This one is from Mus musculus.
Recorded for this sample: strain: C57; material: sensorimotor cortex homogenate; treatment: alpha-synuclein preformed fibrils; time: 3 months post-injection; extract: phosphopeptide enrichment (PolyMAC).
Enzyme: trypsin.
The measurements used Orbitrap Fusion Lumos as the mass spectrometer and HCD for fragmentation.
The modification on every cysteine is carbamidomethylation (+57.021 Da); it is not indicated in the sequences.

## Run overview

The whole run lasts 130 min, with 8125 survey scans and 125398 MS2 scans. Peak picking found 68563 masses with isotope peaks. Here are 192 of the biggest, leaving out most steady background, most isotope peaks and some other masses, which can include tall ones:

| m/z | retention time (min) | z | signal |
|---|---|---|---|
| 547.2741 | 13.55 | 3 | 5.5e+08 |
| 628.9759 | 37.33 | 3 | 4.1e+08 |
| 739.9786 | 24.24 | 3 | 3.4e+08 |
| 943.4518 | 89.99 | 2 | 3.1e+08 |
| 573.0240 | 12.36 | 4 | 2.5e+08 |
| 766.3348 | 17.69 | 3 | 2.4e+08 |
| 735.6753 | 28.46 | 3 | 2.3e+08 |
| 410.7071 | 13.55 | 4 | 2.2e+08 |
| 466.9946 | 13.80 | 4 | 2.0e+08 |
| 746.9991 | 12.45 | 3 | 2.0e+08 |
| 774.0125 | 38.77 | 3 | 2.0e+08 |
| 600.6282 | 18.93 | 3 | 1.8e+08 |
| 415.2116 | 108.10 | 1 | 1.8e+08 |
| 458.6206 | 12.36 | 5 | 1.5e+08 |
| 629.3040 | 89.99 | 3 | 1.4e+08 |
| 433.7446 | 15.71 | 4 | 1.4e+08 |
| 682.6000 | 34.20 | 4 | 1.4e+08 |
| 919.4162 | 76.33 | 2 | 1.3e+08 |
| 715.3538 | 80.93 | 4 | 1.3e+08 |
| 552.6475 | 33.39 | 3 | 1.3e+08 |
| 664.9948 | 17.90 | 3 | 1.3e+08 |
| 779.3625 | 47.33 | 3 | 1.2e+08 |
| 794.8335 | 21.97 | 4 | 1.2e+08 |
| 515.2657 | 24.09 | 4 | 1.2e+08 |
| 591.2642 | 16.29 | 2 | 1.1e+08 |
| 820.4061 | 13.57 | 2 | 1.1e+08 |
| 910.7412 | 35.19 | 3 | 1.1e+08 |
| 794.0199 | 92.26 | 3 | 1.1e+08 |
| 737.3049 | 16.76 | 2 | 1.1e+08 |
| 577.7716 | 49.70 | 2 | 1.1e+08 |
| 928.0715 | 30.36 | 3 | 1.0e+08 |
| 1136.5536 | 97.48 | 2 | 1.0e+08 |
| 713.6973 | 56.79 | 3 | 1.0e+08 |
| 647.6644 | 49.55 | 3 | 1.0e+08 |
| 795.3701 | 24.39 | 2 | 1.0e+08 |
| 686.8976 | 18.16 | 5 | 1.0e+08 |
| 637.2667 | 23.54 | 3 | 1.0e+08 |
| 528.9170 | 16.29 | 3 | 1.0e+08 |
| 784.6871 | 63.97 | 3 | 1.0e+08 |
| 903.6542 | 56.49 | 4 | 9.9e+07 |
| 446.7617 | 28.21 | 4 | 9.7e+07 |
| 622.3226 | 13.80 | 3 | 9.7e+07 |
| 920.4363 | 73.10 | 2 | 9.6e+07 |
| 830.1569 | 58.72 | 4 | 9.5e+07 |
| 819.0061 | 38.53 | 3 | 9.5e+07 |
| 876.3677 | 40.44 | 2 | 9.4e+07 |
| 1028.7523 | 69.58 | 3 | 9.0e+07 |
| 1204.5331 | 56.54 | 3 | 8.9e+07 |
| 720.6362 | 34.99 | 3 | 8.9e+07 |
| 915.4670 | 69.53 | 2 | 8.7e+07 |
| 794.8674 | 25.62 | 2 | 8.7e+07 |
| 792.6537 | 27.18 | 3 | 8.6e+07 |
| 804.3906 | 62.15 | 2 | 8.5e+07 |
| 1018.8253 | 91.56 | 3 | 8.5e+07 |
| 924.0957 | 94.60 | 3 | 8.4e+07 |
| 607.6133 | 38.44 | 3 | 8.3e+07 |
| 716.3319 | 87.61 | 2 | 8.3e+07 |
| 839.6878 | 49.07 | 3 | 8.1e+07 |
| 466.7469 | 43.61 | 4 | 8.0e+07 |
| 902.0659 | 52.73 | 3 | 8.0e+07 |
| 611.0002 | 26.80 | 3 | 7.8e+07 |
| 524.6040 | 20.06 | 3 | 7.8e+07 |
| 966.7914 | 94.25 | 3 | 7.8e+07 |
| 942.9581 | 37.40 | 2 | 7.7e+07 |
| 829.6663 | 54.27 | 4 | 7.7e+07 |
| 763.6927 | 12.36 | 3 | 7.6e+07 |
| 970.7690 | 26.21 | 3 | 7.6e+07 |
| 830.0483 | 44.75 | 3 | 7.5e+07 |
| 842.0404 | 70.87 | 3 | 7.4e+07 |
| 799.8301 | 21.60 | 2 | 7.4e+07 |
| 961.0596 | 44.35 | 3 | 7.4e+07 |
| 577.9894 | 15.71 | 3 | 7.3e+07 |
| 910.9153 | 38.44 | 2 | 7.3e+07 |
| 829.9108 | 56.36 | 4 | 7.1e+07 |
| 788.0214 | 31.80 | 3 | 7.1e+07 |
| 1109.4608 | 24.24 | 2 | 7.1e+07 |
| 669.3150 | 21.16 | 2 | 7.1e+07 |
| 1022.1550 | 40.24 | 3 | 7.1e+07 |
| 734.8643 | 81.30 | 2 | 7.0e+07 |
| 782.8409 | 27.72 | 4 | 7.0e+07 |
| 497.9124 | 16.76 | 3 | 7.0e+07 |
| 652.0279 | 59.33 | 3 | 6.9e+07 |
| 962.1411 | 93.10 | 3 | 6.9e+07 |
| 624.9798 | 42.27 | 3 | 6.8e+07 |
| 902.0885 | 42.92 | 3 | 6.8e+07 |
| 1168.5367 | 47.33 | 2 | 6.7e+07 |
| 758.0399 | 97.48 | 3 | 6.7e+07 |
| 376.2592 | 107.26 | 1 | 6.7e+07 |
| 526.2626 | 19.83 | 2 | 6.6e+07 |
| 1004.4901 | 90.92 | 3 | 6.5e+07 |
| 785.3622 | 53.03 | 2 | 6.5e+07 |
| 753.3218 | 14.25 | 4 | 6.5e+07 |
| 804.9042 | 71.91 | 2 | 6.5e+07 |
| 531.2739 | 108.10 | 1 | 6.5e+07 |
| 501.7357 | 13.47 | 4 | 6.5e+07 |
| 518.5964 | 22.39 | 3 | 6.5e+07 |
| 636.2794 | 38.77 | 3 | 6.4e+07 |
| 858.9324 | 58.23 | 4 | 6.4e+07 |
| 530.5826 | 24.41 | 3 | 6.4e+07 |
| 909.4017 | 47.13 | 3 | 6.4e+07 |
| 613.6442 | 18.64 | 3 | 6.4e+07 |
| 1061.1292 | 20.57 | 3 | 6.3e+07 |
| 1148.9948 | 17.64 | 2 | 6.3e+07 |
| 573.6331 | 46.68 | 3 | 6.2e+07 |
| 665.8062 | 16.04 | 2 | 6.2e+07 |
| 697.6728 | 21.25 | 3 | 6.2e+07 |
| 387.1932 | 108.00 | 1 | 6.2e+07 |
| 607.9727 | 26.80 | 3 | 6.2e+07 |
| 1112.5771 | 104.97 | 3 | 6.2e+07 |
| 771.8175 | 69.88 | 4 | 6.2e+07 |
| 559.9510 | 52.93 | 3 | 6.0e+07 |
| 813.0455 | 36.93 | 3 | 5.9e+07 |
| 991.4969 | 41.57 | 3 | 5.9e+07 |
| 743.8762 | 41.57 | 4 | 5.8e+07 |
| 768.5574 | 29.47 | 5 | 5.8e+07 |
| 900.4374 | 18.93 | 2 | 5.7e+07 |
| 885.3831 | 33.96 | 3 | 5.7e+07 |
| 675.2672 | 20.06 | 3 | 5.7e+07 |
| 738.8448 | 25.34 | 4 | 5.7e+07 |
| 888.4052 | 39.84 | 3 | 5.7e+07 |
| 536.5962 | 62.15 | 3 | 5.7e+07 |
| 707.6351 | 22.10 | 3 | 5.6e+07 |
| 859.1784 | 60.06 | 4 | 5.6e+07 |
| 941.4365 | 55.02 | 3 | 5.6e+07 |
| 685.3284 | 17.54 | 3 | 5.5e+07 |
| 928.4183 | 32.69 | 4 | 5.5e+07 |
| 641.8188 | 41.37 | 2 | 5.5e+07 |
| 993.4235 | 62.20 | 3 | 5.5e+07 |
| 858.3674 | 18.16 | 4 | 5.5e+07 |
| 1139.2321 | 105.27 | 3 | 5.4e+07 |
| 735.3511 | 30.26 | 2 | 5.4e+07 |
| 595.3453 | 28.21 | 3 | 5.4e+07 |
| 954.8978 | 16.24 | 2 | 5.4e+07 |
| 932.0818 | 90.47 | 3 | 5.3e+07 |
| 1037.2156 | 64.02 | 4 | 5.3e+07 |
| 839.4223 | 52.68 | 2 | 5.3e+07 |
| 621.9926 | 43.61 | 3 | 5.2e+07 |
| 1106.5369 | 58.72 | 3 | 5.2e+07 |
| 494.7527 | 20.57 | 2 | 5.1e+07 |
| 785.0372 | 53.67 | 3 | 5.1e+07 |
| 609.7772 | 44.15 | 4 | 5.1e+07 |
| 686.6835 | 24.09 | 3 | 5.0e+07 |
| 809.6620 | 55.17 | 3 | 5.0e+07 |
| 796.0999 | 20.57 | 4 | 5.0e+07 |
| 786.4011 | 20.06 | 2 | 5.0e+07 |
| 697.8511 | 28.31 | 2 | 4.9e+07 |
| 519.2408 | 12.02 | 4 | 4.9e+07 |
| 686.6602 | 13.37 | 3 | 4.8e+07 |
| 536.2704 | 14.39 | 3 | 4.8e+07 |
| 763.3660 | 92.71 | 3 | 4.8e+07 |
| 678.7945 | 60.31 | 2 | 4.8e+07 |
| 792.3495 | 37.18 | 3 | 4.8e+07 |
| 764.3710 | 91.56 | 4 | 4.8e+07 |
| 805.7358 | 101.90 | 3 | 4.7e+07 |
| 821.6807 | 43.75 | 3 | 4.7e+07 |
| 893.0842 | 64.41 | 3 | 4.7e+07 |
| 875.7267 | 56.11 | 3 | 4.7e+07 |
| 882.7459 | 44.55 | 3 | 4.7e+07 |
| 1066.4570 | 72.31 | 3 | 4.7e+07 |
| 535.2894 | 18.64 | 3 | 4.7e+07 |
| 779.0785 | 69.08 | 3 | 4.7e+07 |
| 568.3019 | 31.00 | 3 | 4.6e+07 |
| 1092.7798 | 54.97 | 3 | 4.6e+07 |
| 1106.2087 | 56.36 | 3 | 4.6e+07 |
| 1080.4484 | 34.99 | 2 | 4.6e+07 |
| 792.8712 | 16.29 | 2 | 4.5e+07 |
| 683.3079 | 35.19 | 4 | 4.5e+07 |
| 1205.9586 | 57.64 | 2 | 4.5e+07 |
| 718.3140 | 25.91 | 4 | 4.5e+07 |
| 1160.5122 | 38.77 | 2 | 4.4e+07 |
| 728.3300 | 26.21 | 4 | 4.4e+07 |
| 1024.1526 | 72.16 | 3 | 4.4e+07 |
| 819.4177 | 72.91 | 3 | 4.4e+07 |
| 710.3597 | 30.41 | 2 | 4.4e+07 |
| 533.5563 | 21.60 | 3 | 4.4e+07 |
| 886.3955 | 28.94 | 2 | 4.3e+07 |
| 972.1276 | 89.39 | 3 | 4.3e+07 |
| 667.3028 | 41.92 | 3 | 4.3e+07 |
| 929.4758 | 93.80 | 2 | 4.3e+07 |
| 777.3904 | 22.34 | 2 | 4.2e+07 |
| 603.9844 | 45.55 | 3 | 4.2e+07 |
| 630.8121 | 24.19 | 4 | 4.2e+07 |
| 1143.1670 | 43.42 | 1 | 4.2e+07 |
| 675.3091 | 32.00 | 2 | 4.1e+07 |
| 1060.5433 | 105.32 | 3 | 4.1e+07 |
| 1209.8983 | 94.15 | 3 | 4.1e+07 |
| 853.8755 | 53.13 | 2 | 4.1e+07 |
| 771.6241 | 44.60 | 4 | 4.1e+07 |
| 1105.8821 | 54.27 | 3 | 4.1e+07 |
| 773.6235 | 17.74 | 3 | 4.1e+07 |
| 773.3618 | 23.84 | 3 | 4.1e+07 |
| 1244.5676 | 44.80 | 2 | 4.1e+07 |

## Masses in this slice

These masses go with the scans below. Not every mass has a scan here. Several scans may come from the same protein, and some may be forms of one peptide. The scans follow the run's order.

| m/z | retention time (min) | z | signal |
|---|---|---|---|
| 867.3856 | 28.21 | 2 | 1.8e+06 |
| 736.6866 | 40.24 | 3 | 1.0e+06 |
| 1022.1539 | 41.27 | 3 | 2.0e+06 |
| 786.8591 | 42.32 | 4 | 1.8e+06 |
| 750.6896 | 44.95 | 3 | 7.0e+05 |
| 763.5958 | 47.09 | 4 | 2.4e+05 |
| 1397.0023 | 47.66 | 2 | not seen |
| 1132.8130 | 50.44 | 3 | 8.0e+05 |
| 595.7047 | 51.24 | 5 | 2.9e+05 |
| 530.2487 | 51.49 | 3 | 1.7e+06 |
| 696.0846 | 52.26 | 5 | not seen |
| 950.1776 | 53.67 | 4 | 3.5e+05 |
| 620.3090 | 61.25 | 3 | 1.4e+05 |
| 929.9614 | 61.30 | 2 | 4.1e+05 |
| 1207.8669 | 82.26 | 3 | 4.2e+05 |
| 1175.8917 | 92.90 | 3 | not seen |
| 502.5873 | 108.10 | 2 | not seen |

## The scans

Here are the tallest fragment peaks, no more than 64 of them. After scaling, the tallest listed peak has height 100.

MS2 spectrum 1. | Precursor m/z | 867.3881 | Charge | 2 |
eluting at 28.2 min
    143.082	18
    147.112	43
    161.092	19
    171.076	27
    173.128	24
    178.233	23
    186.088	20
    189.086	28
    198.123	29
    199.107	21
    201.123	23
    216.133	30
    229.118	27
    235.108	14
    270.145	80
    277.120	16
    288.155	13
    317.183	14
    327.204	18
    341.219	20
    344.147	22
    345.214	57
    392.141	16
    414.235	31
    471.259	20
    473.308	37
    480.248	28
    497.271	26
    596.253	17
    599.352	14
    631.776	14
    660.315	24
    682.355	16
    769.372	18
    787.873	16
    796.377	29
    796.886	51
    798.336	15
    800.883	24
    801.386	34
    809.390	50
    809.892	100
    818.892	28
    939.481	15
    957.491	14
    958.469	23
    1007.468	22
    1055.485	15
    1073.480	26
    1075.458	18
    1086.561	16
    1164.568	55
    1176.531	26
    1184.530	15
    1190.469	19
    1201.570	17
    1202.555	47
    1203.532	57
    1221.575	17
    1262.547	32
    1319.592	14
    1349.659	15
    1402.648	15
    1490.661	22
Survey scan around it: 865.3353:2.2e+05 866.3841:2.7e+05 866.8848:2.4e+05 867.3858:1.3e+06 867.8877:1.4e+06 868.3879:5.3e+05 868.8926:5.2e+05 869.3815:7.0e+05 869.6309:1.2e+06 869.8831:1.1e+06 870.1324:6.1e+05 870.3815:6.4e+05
Assigned peaks: 147.112 is y1; 198.123 is b2-H2O; 199.107 is b2-NH3; 216.133 is b2; 317.183 is b3; 327.204 is y3-H2O; 345.214 is y3; 414.235 is y4-H3PO4; 660.315 is b6; 798.336 is y7; 1007.468 is b9; 1319.592 is y12-H3PO4
Leading candidate: KSTVEDFEANTS[+79.9663]PTK
How sure: leaning, 80%
Not ruled out: STVEDFEANT[+79.9663]SPTKK [doubtful, 15%]
Different peptides fit this precursor.

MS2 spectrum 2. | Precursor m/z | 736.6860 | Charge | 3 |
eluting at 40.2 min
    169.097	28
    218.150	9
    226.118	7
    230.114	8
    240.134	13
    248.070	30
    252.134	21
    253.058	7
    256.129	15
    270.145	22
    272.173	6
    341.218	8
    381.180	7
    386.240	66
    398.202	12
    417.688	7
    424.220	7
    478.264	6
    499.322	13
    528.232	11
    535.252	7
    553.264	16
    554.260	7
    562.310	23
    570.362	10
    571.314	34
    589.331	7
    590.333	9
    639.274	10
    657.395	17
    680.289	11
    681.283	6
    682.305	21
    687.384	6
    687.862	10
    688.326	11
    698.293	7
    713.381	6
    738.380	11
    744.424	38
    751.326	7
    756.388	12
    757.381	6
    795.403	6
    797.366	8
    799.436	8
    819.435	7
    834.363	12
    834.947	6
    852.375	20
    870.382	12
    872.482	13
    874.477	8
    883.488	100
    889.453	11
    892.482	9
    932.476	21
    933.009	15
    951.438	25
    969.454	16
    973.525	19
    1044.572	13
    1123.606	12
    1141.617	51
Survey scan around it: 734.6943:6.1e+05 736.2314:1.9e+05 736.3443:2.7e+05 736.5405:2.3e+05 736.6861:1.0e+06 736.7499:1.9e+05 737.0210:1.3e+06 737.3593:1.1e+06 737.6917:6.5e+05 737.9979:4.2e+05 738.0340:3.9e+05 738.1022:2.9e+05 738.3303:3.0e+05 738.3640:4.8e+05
Assigned peaks: 169.097 is PA internal; 218.150 is y2; 230.114 is TQ internal; 240.134 is PAA internal; 252.134 is b3-H3PO4; 253.058 is b2; 270.145 is PAT internal; 386.240 is y4; 398.202 is PATQ internal; 424.220 is b5-H3PO4; 478.264 is y10-H2O++; 499.322 is y5; 528.232 is PATEE internal; 553.264 is b6-H3PO4; 562.310 is y12-H2O++; 570.362 is y6; 571.314 is y12++; 657.395 is y7; 682.305 is b7-H3PO4; 744.424 is y8; 870.382 is b9-H3PO4; 872.482 is y9; 969.454 is b10-H3PO4; 973.525 is y10; 1044.572 is y11; 1123.606 is y12-H2O; 1141.617 is y12
Leading candidate: AT[+79.9663]PATEESTVPATQSSALPAAK
How sure: tentative, 50%
Not ruled out: ATPAT[+79.9663]EESTVPATQSSALPAAK [doubtful, 20%]; ATPATEES[+79.9663]TVPATQSSALPAAK [doubtful, 15%]; ATPATEEST[+79.9663]VPATQSSALPAAK [doubtful, 10%]
Localization is not certain.

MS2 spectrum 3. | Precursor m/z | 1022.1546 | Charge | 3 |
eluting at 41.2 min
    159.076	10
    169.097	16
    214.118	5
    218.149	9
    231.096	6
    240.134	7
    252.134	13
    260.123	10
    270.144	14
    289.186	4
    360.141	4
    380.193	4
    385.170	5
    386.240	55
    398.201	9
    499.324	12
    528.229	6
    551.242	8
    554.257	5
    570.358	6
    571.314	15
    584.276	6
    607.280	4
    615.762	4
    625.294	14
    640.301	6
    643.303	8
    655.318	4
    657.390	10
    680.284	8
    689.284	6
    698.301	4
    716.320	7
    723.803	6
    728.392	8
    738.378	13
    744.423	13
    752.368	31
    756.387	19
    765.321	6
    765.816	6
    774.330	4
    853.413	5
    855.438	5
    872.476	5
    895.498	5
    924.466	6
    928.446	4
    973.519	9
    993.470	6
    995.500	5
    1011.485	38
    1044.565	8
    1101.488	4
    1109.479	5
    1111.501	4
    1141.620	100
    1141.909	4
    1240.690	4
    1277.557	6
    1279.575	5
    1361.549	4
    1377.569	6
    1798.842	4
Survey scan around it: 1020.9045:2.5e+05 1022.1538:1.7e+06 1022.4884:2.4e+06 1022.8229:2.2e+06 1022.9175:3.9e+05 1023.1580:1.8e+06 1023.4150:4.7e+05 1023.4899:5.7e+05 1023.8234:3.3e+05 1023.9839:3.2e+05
Assigned peaks: 159.076 is b2; 169.097 is PA internal; 218.149 is y2; 231.096 is TE internal; 240.134 is PAA internal; 252.134 is ATP-H2O internal; 260.123 is b3; 270.144 is ATP internal; 289.186 is y3; 360.141 is TEE internal; 385.170 is PATD internal; 386.240 is y4; 398.201 is PATQ internal; 499.324 is y5; 528.229 is PATEE internal; 570.358 is y6; 571.314 is y12++; 657.390 is y7; 744.423 is y8; 872.476 is y9; 928.446 is b10; 973.519 is y10; 1011.485 is b11-H3PO4; 1044.565 is y11; 1141.620 is y12; 1240.690 is y13; 1277.557 is b13
Leading candidate: SATPATDGRAT[+79.9663]PATEESTVPATQSSALPAAK
How sure: leaning, 80%
Not ruled out: SATPAT[+79.9663]DGRATPATEESTVPATQSSALPAAK [doubtful, 10%]
Localization is not certain.

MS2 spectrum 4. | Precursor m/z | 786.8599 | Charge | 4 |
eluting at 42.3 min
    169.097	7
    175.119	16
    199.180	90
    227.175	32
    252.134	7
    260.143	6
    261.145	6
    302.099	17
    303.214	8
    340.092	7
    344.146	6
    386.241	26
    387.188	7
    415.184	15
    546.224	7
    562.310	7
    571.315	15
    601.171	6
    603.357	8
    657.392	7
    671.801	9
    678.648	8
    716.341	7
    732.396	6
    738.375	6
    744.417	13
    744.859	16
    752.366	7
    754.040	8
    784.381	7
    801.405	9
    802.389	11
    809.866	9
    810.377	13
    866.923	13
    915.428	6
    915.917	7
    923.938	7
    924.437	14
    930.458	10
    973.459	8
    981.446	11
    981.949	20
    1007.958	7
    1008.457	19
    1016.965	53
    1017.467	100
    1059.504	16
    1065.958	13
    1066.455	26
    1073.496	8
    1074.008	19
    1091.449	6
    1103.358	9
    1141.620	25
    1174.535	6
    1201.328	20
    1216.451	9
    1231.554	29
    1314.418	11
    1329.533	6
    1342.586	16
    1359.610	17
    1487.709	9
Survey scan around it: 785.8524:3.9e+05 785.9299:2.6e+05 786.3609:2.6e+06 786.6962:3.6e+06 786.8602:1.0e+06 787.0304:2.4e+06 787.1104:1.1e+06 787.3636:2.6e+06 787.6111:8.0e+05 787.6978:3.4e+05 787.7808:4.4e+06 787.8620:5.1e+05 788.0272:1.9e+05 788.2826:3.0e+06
Assigned peaks: 340.092 is b3; 386.241 is y4; 546.224 is b11-H3PO4++; 562.310 is y12-H2O++; 571.315 is y12++; 657.392 is y7; 744.417 is y8; 1091.449 is b11-H3PO4; 1141.620 is y12
Leading candidate: S[+79.9663]ATPATDGRAT[+79.9663]PATEESTVPATQSSALPAAK
How sure: doubtful, 20%
Not ruled out: SAT[+79.9663]PATDGRAT[+79.9663]PATEESTVPATQSSALPAAK [doubtful, 20%]; S[+79.9663]ATPAT[+79.9663]DGRATPATEESTVPATQSSALPAAK [doubtful, 5%]; SAT[+79.9663]PAT[+79.9663]DGRATPATEESTVPATQSSALPAAK [doubtful, 5%]
Localization is not certain.

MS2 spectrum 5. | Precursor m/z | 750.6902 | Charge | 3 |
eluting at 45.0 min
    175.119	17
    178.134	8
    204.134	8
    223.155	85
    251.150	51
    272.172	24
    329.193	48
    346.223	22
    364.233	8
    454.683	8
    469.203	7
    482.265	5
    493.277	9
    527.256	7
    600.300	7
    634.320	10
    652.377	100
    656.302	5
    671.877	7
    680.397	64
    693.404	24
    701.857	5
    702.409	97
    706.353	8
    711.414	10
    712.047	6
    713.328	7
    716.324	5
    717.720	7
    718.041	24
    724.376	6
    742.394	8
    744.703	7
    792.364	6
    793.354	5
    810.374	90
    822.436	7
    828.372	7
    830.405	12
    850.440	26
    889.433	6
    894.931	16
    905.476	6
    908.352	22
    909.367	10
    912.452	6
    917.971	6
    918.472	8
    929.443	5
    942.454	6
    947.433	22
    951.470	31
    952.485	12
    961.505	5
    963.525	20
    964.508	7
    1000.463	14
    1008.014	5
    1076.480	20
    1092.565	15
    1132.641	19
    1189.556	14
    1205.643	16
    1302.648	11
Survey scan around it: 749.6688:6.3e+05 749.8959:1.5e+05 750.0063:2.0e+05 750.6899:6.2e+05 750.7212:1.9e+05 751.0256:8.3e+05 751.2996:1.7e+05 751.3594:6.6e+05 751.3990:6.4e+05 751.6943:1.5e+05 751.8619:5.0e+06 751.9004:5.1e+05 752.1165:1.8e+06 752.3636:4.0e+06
Assigned peaks: 175.119 is y1; 223.155 is a2; 251.150 is b2; 329.193 is y3; 346.223 is b3-H2O; 364.233 is b3; 454.683 is y8++; 482.265 is b10++; 493.277 is b4; 527.256 is y5-H3PO4; 656.302 is y6-H3PO4; 810.374 is y8-H3PO4; 830.405 is y17-H3PO4++; 850.440 is b9; 894.931 is y18-H3PO4++; 908.352 is y8; 912.452 is b18-H3PO4++; 947.433 is y9-H3PO4; 951.470 is y19-H3PO4++; 963.525 is b10; 1000.463 is y19++; 1008.014 is y20-H3PO4++; 1076.480 is y10-H3PO4; 1189.556 is y11-H3PO4; 1205.643 is b12; 1302.648 is y12-H3PO4
Leading candidate: HILEGGSGVIIEHPGEES[+79.9663]PGR
How sure: confident, 99%

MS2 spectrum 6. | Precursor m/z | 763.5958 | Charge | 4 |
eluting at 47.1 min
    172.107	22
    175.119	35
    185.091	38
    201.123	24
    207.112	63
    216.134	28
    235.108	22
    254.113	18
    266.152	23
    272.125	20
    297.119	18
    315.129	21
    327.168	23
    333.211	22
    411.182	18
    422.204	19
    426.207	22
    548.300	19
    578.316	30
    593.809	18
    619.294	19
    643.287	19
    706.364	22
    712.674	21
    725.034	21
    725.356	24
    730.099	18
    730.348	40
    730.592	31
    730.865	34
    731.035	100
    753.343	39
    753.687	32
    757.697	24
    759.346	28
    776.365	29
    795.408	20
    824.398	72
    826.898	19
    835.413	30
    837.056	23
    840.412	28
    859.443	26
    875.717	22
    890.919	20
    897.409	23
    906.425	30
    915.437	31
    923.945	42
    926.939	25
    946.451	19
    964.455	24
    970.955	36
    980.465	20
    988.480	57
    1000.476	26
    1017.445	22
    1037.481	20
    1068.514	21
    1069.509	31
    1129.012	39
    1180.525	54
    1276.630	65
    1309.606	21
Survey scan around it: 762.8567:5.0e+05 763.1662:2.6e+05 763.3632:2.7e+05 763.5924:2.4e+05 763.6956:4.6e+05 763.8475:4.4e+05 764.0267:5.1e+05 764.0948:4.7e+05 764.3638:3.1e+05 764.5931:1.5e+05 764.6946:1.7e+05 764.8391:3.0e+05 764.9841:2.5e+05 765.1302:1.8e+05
Assigned peaks: 172.107 is a2; 297.119 is b3-H2O; 315.129 is b3; 333.211 is y3; 411.182 is b4-NH3; 578.316 is y6; 706.364 is y7; 712.674 is y19+++; 759.346 is prec-NH3++++; 776.365 is y14++; 835.413 is y8; 840.412 is y15++; 897.409 is y16-NH3++; 915.437 is b9-H3PO4; 946.451 is y9-H2O; 964.455 is y9; 1068.514 is y19++; 1180.525 is y11
Leading candidate: QADLSFSS[+79.9663]PVEMKNEKSEEEQSSASVK
How sure: tentative, 55%
Not ruled out: QADLS[+79.9663]FSSPVEMKNEKSEEEQSSASVK [doubtful, 20%]; QADLSFS[+79.9663]SPVEMKNEKSEEEQSSASVK [doubtful, 15%]
Localization is not certain.

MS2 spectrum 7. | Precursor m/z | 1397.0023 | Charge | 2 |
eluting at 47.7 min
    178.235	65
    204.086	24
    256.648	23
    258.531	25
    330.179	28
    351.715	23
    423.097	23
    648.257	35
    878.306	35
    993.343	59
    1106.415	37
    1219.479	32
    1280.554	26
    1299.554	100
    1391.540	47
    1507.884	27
Assigned peaks: 648.257 is y5; 878.306 is y7; 993.343 is y8; 1106.415 is y9; 1219.479 is y10; 1391.540 is y12
Leading candidate: MESEAGADDS[+79.9663]AEEGDLLDDDDNEDR
How sure: doubtful, 35%
Not ruled out: MES[+79.9663]EAGADDSAEEGDLLDDDDNEDR [doubtful, 25%]
Localization is not certain.

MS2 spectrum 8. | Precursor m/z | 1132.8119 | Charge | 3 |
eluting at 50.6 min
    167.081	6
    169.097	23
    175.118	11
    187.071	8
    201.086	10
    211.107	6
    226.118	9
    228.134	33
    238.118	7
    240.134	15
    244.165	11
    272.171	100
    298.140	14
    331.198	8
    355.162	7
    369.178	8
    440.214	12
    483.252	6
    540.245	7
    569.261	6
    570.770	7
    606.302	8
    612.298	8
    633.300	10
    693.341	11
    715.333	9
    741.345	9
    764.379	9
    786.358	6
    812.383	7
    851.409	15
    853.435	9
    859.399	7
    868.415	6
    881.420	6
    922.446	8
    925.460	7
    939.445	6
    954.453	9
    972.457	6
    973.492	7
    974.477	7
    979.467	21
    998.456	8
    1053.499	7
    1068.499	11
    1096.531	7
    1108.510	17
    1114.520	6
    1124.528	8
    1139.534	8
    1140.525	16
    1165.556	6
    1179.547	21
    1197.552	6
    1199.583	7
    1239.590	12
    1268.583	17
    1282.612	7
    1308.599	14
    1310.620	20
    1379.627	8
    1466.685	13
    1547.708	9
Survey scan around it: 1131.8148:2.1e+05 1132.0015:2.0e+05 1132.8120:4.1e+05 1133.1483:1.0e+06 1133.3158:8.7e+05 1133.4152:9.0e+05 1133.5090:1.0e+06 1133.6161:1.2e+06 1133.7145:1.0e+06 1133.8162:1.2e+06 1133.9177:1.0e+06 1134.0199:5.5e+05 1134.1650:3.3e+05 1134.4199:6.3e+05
Assigned peaks: 175.118 is y1; 211.107 is b2-NH3; 228.134 is b2; 272.171 is y2; 606.302 is y5-NH3; 633.300 is PVSHPD internal; 881.420 is y7; 973.492 is b9; 1199.583 is b11
Leading candidate: VQIPVSHPDPEPVS[+79.9663]DNEDDSYDEEVHDPR
How sure: doubtful, 25%
Not ruled out: VQIPVSHPDPEPVSDNEDDS[+79.9663]YDEEVHDPR [doubtful, 15%]; VQIPVSHPDPEPVSDNEDDSY[+79.9663]DEEVHDPR [doubtful, 15%]
Localization is not certain.

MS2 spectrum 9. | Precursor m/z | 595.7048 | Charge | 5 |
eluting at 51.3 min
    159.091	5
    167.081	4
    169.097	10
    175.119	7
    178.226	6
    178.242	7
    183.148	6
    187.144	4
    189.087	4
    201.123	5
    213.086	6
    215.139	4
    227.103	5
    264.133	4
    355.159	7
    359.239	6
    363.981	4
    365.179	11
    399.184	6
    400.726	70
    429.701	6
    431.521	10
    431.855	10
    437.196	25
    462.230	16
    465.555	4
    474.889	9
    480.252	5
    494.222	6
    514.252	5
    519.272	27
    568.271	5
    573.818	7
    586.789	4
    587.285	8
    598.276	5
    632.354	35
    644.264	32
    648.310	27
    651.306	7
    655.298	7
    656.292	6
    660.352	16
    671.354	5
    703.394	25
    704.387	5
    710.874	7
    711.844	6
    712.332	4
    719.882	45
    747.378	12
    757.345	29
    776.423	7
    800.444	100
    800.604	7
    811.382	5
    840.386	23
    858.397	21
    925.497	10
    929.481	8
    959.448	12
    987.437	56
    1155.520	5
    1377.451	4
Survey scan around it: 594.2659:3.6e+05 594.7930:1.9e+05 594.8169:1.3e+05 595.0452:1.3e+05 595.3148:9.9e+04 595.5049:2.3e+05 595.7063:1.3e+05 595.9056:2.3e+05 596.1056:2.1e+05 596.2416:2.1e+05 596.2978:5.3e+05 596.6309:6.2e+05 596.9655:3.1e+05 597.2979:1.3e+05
Assigned peaks: 399.184 is b6++; 437.196 is b10+++; 474.889 is b11+++; 480.252 is y13+++; 598.276 is b9++; 655.298 is b10++; 660.352 is y6; 671.354 is y12++; 710.874 is y13-H2O++; 711.844 is b11++; 719.882 is y13++; 776.423 is y14++; 925.497 is y8
Leading candidate: KFES[+79.9663]PKFNHNLLPSETVHKPELSSK at M+1
How sure: doubtful, 25%

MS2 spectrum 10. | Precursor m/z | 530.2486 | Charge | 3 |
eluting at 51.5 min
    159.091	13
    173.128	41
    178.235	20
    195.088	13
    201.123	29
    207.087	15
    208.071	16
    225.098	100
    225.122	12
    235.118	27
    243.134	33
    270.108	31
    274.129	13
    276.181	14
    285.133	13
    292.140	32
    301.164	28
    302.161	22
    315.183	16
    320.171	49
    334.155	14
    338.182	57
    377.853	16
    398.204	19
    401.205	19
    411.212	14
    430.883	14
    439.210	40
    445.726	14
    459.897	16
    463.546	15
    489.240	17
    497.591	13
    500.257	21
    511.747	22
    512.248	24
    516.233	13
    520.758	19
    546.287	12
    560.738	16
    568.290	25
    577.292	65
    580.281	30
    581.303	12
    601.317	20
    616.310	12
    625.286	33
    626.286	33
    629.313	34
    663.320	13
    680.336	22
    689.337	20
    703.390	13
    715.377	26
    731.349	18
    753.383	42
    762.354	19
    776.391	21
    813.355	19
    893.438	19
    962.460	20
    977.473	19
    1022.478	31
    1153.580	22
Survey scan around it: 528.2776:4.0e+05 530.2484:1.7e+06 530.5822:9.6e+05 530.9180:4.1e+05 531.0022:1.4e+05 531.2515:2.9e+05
Assigned peaks: 159.091 is Imm-W; 173.128 is a2; 201.123 is b2; 243.134 is y2-H2O; 292.140 is HPG internal; 320.171 is b3-H2O; 338.182 is b3; 401.205 is y4-H3PO4; 439.210 is PGHF internal; 463.546 is y11+++; 497.591 is prec-H3PO4+++; 500.257 is y8-H3PO4++; 577.292 is y10-H3PO4++; 601.317 is a6; 625.286 is PGHFW internal; 626.286 is y10++; 629.313 is b6; 680.336 is b12-H3PO4++; 689.337 is y12-H3PO4++; 715.377 is y6-H3PO4; 753.383 is PGHFWK internal; 776.391 is b7; 813.355 is y6; 962.460 is b8; 1153.580 is y10-H3PO4
Leading candidate: LSHPGHFWKS[+79.9663]AEL
How sure: confident, 99%

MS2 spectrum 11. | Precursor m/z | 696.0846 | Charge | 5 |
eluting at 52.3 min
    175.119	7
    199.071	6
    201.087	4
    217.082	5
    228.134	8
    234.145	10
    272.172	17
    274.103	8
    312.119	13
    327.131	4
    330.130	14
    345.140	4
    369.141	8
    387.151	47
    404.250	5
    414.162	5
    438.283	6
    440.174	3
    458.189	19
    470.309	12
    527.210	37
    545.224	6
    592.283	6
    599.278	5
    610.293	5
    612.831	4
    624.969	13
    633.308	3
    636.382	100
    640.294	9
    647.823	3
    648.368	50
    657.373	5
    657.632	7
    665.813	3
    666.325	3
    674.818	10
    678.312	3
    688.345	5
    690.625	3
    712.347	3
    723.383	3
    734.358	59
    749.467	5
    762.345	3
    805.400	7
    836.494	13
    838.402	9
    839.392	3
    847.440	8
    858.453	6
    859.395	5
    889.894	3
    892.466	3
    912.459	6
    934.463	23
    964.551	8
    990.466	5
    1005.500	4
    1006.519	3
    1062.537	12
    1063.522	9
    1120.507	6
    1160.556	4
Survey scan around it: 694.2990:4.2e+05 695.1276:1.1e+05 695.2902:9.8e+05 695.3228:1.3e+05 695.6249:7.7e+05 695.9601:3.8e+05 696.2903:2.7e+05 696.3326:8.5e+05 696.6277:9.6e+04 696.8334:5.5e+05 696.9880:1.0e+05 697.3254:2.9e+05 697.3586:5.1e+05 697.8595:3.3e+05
Assigned peaks: 175.119 is y1; 228.134 is b2; 272.172 is y2; 640.294 is b11++; 734.358 is y6-H2O
Leading candidate: VQIPVS[+79.9663]HPDPEPVS[+79.9663]DNEDDSYDEEVHDPR
How sure: doubtful, 20%
Not ruled out: VQIPVS[+79.9663]HPDPEPVSDNEDDS[+79.9663]YDEEVHDPR [doubtful, 15%]; VQIPVS[+79.9663]HPDPEPVSDNEDDSY[+79.9663]DEEVHDPR [doubtful, 10%]; VQIPVSHPDPEPVS[+79.9663]DNEDDSY[+79.9663]DEEVHDPR [doubtful, 5%]
Localization is not certain.

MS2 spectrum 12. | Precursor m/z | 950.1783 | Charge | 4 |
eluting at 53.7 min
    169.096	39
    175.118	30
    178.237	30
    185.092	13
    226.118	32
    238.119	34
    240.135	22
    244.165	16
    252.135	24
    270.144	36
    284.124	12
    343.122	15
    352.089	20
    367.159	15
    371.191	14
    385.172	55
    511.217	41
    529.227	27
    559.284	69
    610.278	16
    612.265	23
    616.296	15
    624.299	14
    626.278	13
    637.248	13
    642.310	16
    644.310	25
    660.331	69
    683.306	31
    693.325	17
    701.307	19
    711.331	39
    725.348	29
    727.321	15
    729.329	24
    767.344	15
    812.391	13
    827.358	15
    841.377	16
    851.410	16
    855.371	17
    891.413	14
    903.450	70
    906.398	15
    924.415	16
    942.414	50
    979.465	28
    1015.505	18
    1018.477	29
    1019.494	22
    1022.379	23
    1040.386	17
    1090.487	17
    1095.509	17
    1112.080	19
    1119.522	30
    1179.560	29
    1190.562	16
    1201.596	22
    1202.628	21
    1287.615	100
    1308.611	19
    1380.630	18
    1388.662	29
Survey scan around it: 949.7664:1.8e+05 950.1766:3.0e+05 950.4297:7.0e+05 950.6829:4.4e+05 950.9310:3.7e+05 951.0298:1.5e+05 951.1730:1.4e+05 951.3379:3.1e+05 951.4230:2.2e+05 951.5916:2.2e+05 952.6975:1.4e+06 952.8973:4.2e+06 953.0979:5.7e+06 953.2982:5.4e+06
Assigned peaks: 169.096 is PA internal; 175.118 is y1; 252.135 is PAT-H2O internal; 270.144 is PAT internal; 371.191 is TPAT internal; 385.172 is PATD internal; 529.227 is PATDGS internal; 559.284 is y5; 626.278 is b7-H3PO4; 644.310 is y13++; 660.331 is y6; 903.450 is y9; 942.414 is b11-H3PO4; 1018.477 is y10; 1022.379 is b11-H2O; 1040.386 is b11; 1119.522 is y11; 1190.562 is y12; 1287.615 is y13; 1388.662 is y14
Leading candidate: SAT[+79.9663]PATDGSATPATDGSVTPATDGSITPATDGSVTPATDR
How sure: doubtful, 35%
Not ruled out: S[+79.9663]ATPATDGSATPATDGSVTPATDGSITPATDGSVTPATDR [doubtful, 25%]; SATPATDGS[+79.9663]ATPATDGSVTPATDGSITPATDGSVTPATDR [doubtful, 15%]; SATPAT[+79.9663]DGSATPATDGSVTPATDGSITPATDGSVTPATDR [doubtful, 5%]
Localization is not certain.

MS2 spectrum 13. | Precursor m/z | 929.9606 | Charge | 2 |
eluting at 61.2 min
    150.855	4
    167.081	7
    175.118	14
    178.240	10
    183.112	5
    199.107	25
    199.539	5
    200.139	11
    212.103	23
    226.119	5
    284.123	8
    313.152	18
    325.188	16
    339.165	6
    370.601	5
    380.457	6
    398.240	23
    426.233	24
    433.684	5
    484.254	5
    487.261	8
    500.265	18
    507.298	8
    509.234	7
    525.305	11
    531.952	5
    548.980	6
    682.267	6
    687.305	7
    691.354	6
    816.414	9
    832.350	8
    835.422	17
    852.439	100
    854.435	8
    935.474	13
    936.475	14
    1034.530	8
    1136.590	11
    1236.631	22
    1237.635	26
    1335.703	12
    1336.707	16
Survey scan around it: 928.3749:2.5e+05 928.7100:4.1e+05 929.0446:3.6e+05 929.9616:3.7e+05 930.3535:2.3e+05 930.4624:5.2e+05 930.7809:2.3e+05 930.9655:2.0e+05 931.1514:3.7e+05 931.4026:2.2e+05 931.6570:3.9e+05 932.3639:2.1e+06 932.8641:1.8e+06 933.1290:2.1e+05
Assigned peaks: 175.118 is y1; 199.107 is b2; 212.103 is PN internal; 313.152 is b3; 325.188 is PNI internal; 398.240 is a4; 426.233 is b4; 500.265 is y4; 507.298 is b5-H2O; 525.305 is b5; 835.422 is y8-NH3; 852.439 is y8; 935.474 is y9-H3PO4; 936.475 is y9-H3PO4 isotope; 1236.631 is y12-H3PO4; 1237.635 is y12-H3PO4 isotope; 1335.703 is y13-H3PO4; 1336.707 is y13-H3PO4 isotope
Leading candidate: TPNIVTTVT[+79.9663]PPGTPPMR
How sure: confident, 98%

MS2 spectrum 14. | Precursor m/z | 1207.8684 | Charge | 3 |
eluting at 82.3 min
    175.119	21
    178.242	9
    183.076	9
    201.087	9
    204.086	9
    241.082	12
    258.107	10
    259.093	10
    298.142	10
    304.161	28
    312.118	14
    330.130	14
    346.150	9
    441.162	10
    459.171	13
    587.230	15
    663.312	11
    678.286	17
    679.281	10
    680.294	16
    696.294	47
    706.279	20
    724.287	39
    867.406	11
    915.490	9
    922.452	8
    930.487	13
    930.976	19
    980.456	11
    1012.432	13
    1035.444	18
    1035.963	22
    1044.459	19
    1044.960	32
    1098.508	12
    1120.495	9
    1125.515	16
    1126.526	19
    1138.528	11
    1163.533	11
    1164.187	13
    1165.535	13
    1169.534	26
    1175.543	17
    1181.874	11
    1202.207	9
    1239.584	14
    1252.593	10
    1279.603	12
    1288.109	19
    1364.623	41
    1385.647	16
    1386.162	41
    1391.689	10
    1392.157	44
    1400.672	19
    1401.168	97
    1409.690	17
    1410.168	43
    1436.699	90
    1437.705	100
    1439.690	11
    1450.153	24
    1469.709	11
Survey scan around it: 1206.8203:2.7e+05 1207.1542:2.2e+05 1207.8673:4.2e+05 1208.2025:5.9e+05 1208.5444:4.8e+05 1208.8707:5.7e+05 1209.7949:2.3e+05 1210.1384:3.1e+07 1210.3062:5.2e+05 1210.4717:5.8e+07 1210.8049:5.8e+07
Assigned peaks: 175.119 is y1; 183.076 is b2-H2O; 201.087 is b2; 298.142 is PEA internal; 304.161 is y2; 312.118 is b3-H2O; 330.130 is b3; 441.162 is b4-H2O; 459.171 is b4; 587.230 is b5; 663.312 is y5; 696.294 is a6; 706.279 is b6-H2O; 724.287 is b6; 1012.432 is y8; 1044.459 is b18-H3PO4++; 1044.960 is b18-H3PO4++ isotope; 1120.495 is b10; 1125.515 is y9; 1126.526 is y9 isotope; 1202.207 is prec-NH3+++; 1400.672 is y24-H3PO4++; 1436.699 is y12; 1437.705 is y12 isotope
Leading candidate: EAEEQHPEAVNWEDRPST[+79.9663]PTILGYEVMEER
How sure: leaning, 75%
Not ruled out: EAEEQHPEAVNWEDRPS[+79.9663]TPTILGYEVMEER [doubtful, 15%]
Localization is not certain.

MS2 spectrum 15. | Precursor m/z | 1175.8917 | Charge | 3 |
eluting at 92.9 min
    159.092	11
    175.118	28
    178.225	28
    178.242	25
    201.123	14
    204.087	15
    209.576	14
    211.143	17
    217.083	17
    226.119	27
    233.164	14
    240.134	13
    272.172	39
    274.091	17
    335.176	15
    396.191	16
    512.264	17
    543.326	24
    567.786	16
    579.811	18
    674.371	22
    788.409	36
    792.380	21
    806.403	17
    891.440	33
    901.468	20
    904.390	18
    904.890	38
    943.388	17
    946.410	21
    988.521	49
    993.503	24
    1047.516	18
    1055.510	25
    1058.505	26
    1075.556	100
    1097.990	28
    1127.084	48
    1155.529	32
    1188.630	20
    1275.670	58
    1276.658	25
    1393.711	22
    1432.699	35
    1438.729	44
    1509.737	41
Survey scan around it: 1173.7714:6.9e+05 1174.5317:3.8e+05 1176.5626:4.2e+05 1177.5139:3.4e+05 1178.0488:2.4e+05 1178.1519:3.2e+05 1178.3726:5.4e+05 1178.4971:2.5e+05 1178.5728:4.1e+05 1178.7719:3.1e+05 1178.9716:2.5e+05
Assigned peaks: 175.118 is y1; 272.172 is y2; 543.326 is y5; 674.371 is y6; 788.409 is y7; 988.521 is y9; 1075.556 is y10; 1155.529 is b11; 1188.630 is y11; 1275.670 is y12; 1438.729 is y13
Leading candidate: ALPPNS[+79.9663]PPAMVPSSSPTSMSAYSLSSLNMGTLPR
How sure: fairly confident, 85%

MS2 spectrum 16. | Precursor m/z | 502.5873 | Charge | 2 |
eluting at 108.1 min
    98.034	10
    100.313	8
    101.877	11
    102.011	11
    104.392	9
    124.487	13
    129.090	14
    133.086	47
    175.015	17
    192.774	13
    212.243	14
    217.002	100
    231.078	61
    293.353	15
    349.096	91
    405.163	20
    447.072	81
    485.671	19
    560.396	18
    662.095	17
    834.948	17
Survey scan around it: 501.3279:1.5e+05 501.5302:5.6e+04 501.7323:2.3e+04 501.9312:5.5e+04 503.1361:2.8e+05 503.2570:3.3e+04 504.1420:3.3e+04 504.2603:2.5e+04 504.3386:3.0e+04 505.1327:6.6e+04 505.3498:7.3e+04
Assigned peaks: none made
Leading candidate: no peptide assigned

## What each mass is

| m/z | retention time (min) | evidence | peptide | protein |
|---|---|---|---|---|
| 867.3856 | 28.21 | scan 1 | KSTVEDFEANTS[+79.9663]PTK (uncertain) | Fam171b, if the peptide is right |
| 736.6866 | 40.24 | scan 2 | AT[+79.9663]PATEESTVPATQSSALPAAK (site uncertain) | Camkv |
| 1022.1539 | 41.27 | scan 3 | SATPATDGRAT[+79.9663]PATEESTVPATQSSALPAAK (site uncertain) | Camkv |
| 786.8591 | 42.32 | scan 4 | S[+79.9663]ATPATDGRAT[+79.9663]PATEESTVPATQSSALPAAK (only a guess) | Camkv, if the peptide is right |
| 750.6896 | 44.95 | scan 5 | HILEGGSGVIIEHPGEES[+79.9663]PGR | Fam171b |
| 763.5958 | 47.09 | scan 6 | QADLSFSS[+79.9663]PVEMKNEKSEEEQSSASVK (site uncertain) | Hnrnpc |
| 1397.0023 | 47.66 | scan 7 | MESEAGADDS[+79.9663]AEEGDLLDDDDNEDR (only a guess) | Hnrnpc, if the peptide is right |
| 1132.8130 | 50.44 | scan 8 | VQIPVSHPDPEPVS[+79.9663]DNEDDSYDEEVHDPR (only a guess) | Tjp1, if the peptide is right |
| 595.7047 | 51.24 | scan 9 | KFES[+79.9663]PKFNHNLLPSETVHKPELSSK at M+1 (only a guess) | Tjp1, if the peptide is right |
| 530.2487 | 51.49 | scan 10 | LSHPGHFWKS[+79.9663]AEL | Ksr2 (or a close relative) |
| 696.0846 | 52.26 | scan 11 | VQIPVS[+79.9663]HPDPEPVS[+79.9663]DNEDDSYDEEVHDPR (only a guess) | Tjp1, if the peptide is right |
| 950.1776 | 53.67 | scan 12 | SAT[+79.9663]PATDGSATPATDGSVTPATDGSITPATDGSVTPATDR (site uncertain) | Camkv |
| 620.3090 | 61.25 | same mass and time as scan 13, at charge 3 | TPNIVTTVT[+79.9663]PPGTPPMR | Ksr2 |
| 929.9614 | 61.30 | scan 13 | TPNIVTTVT[+79.9663]PPGTPPMR | Ksr2 |
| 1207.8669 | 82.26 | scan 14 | EAEEQHPEAVNWEDRPST[+79.9663]PTILGYEVMEER (site uncertain) | Snx16 |
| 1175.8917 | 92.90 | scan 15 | ALPPNS[+79.9663]PPAMVPSSSPTSMSAYSLSSLNMGTLPR | Grip1 |
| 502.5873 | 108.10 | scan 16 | not assigned | - |

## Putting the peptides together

- Scans 2, 3 and 12: 3 peptides of CaM kinase-like vesicle-associated protein (Camkv, Q3UHL1). These scans cover residues 396-466 of its 512 residues. Scan 4 may belong here too.
- Scans 10 and 13: 2 peptides of Kinase suppressor of Ras 2 (Ksr2, Q3UVC0). These scans cover residues 265-281 and 939-951 of its 951 residues. 1 of the peptides could also come from a close relative.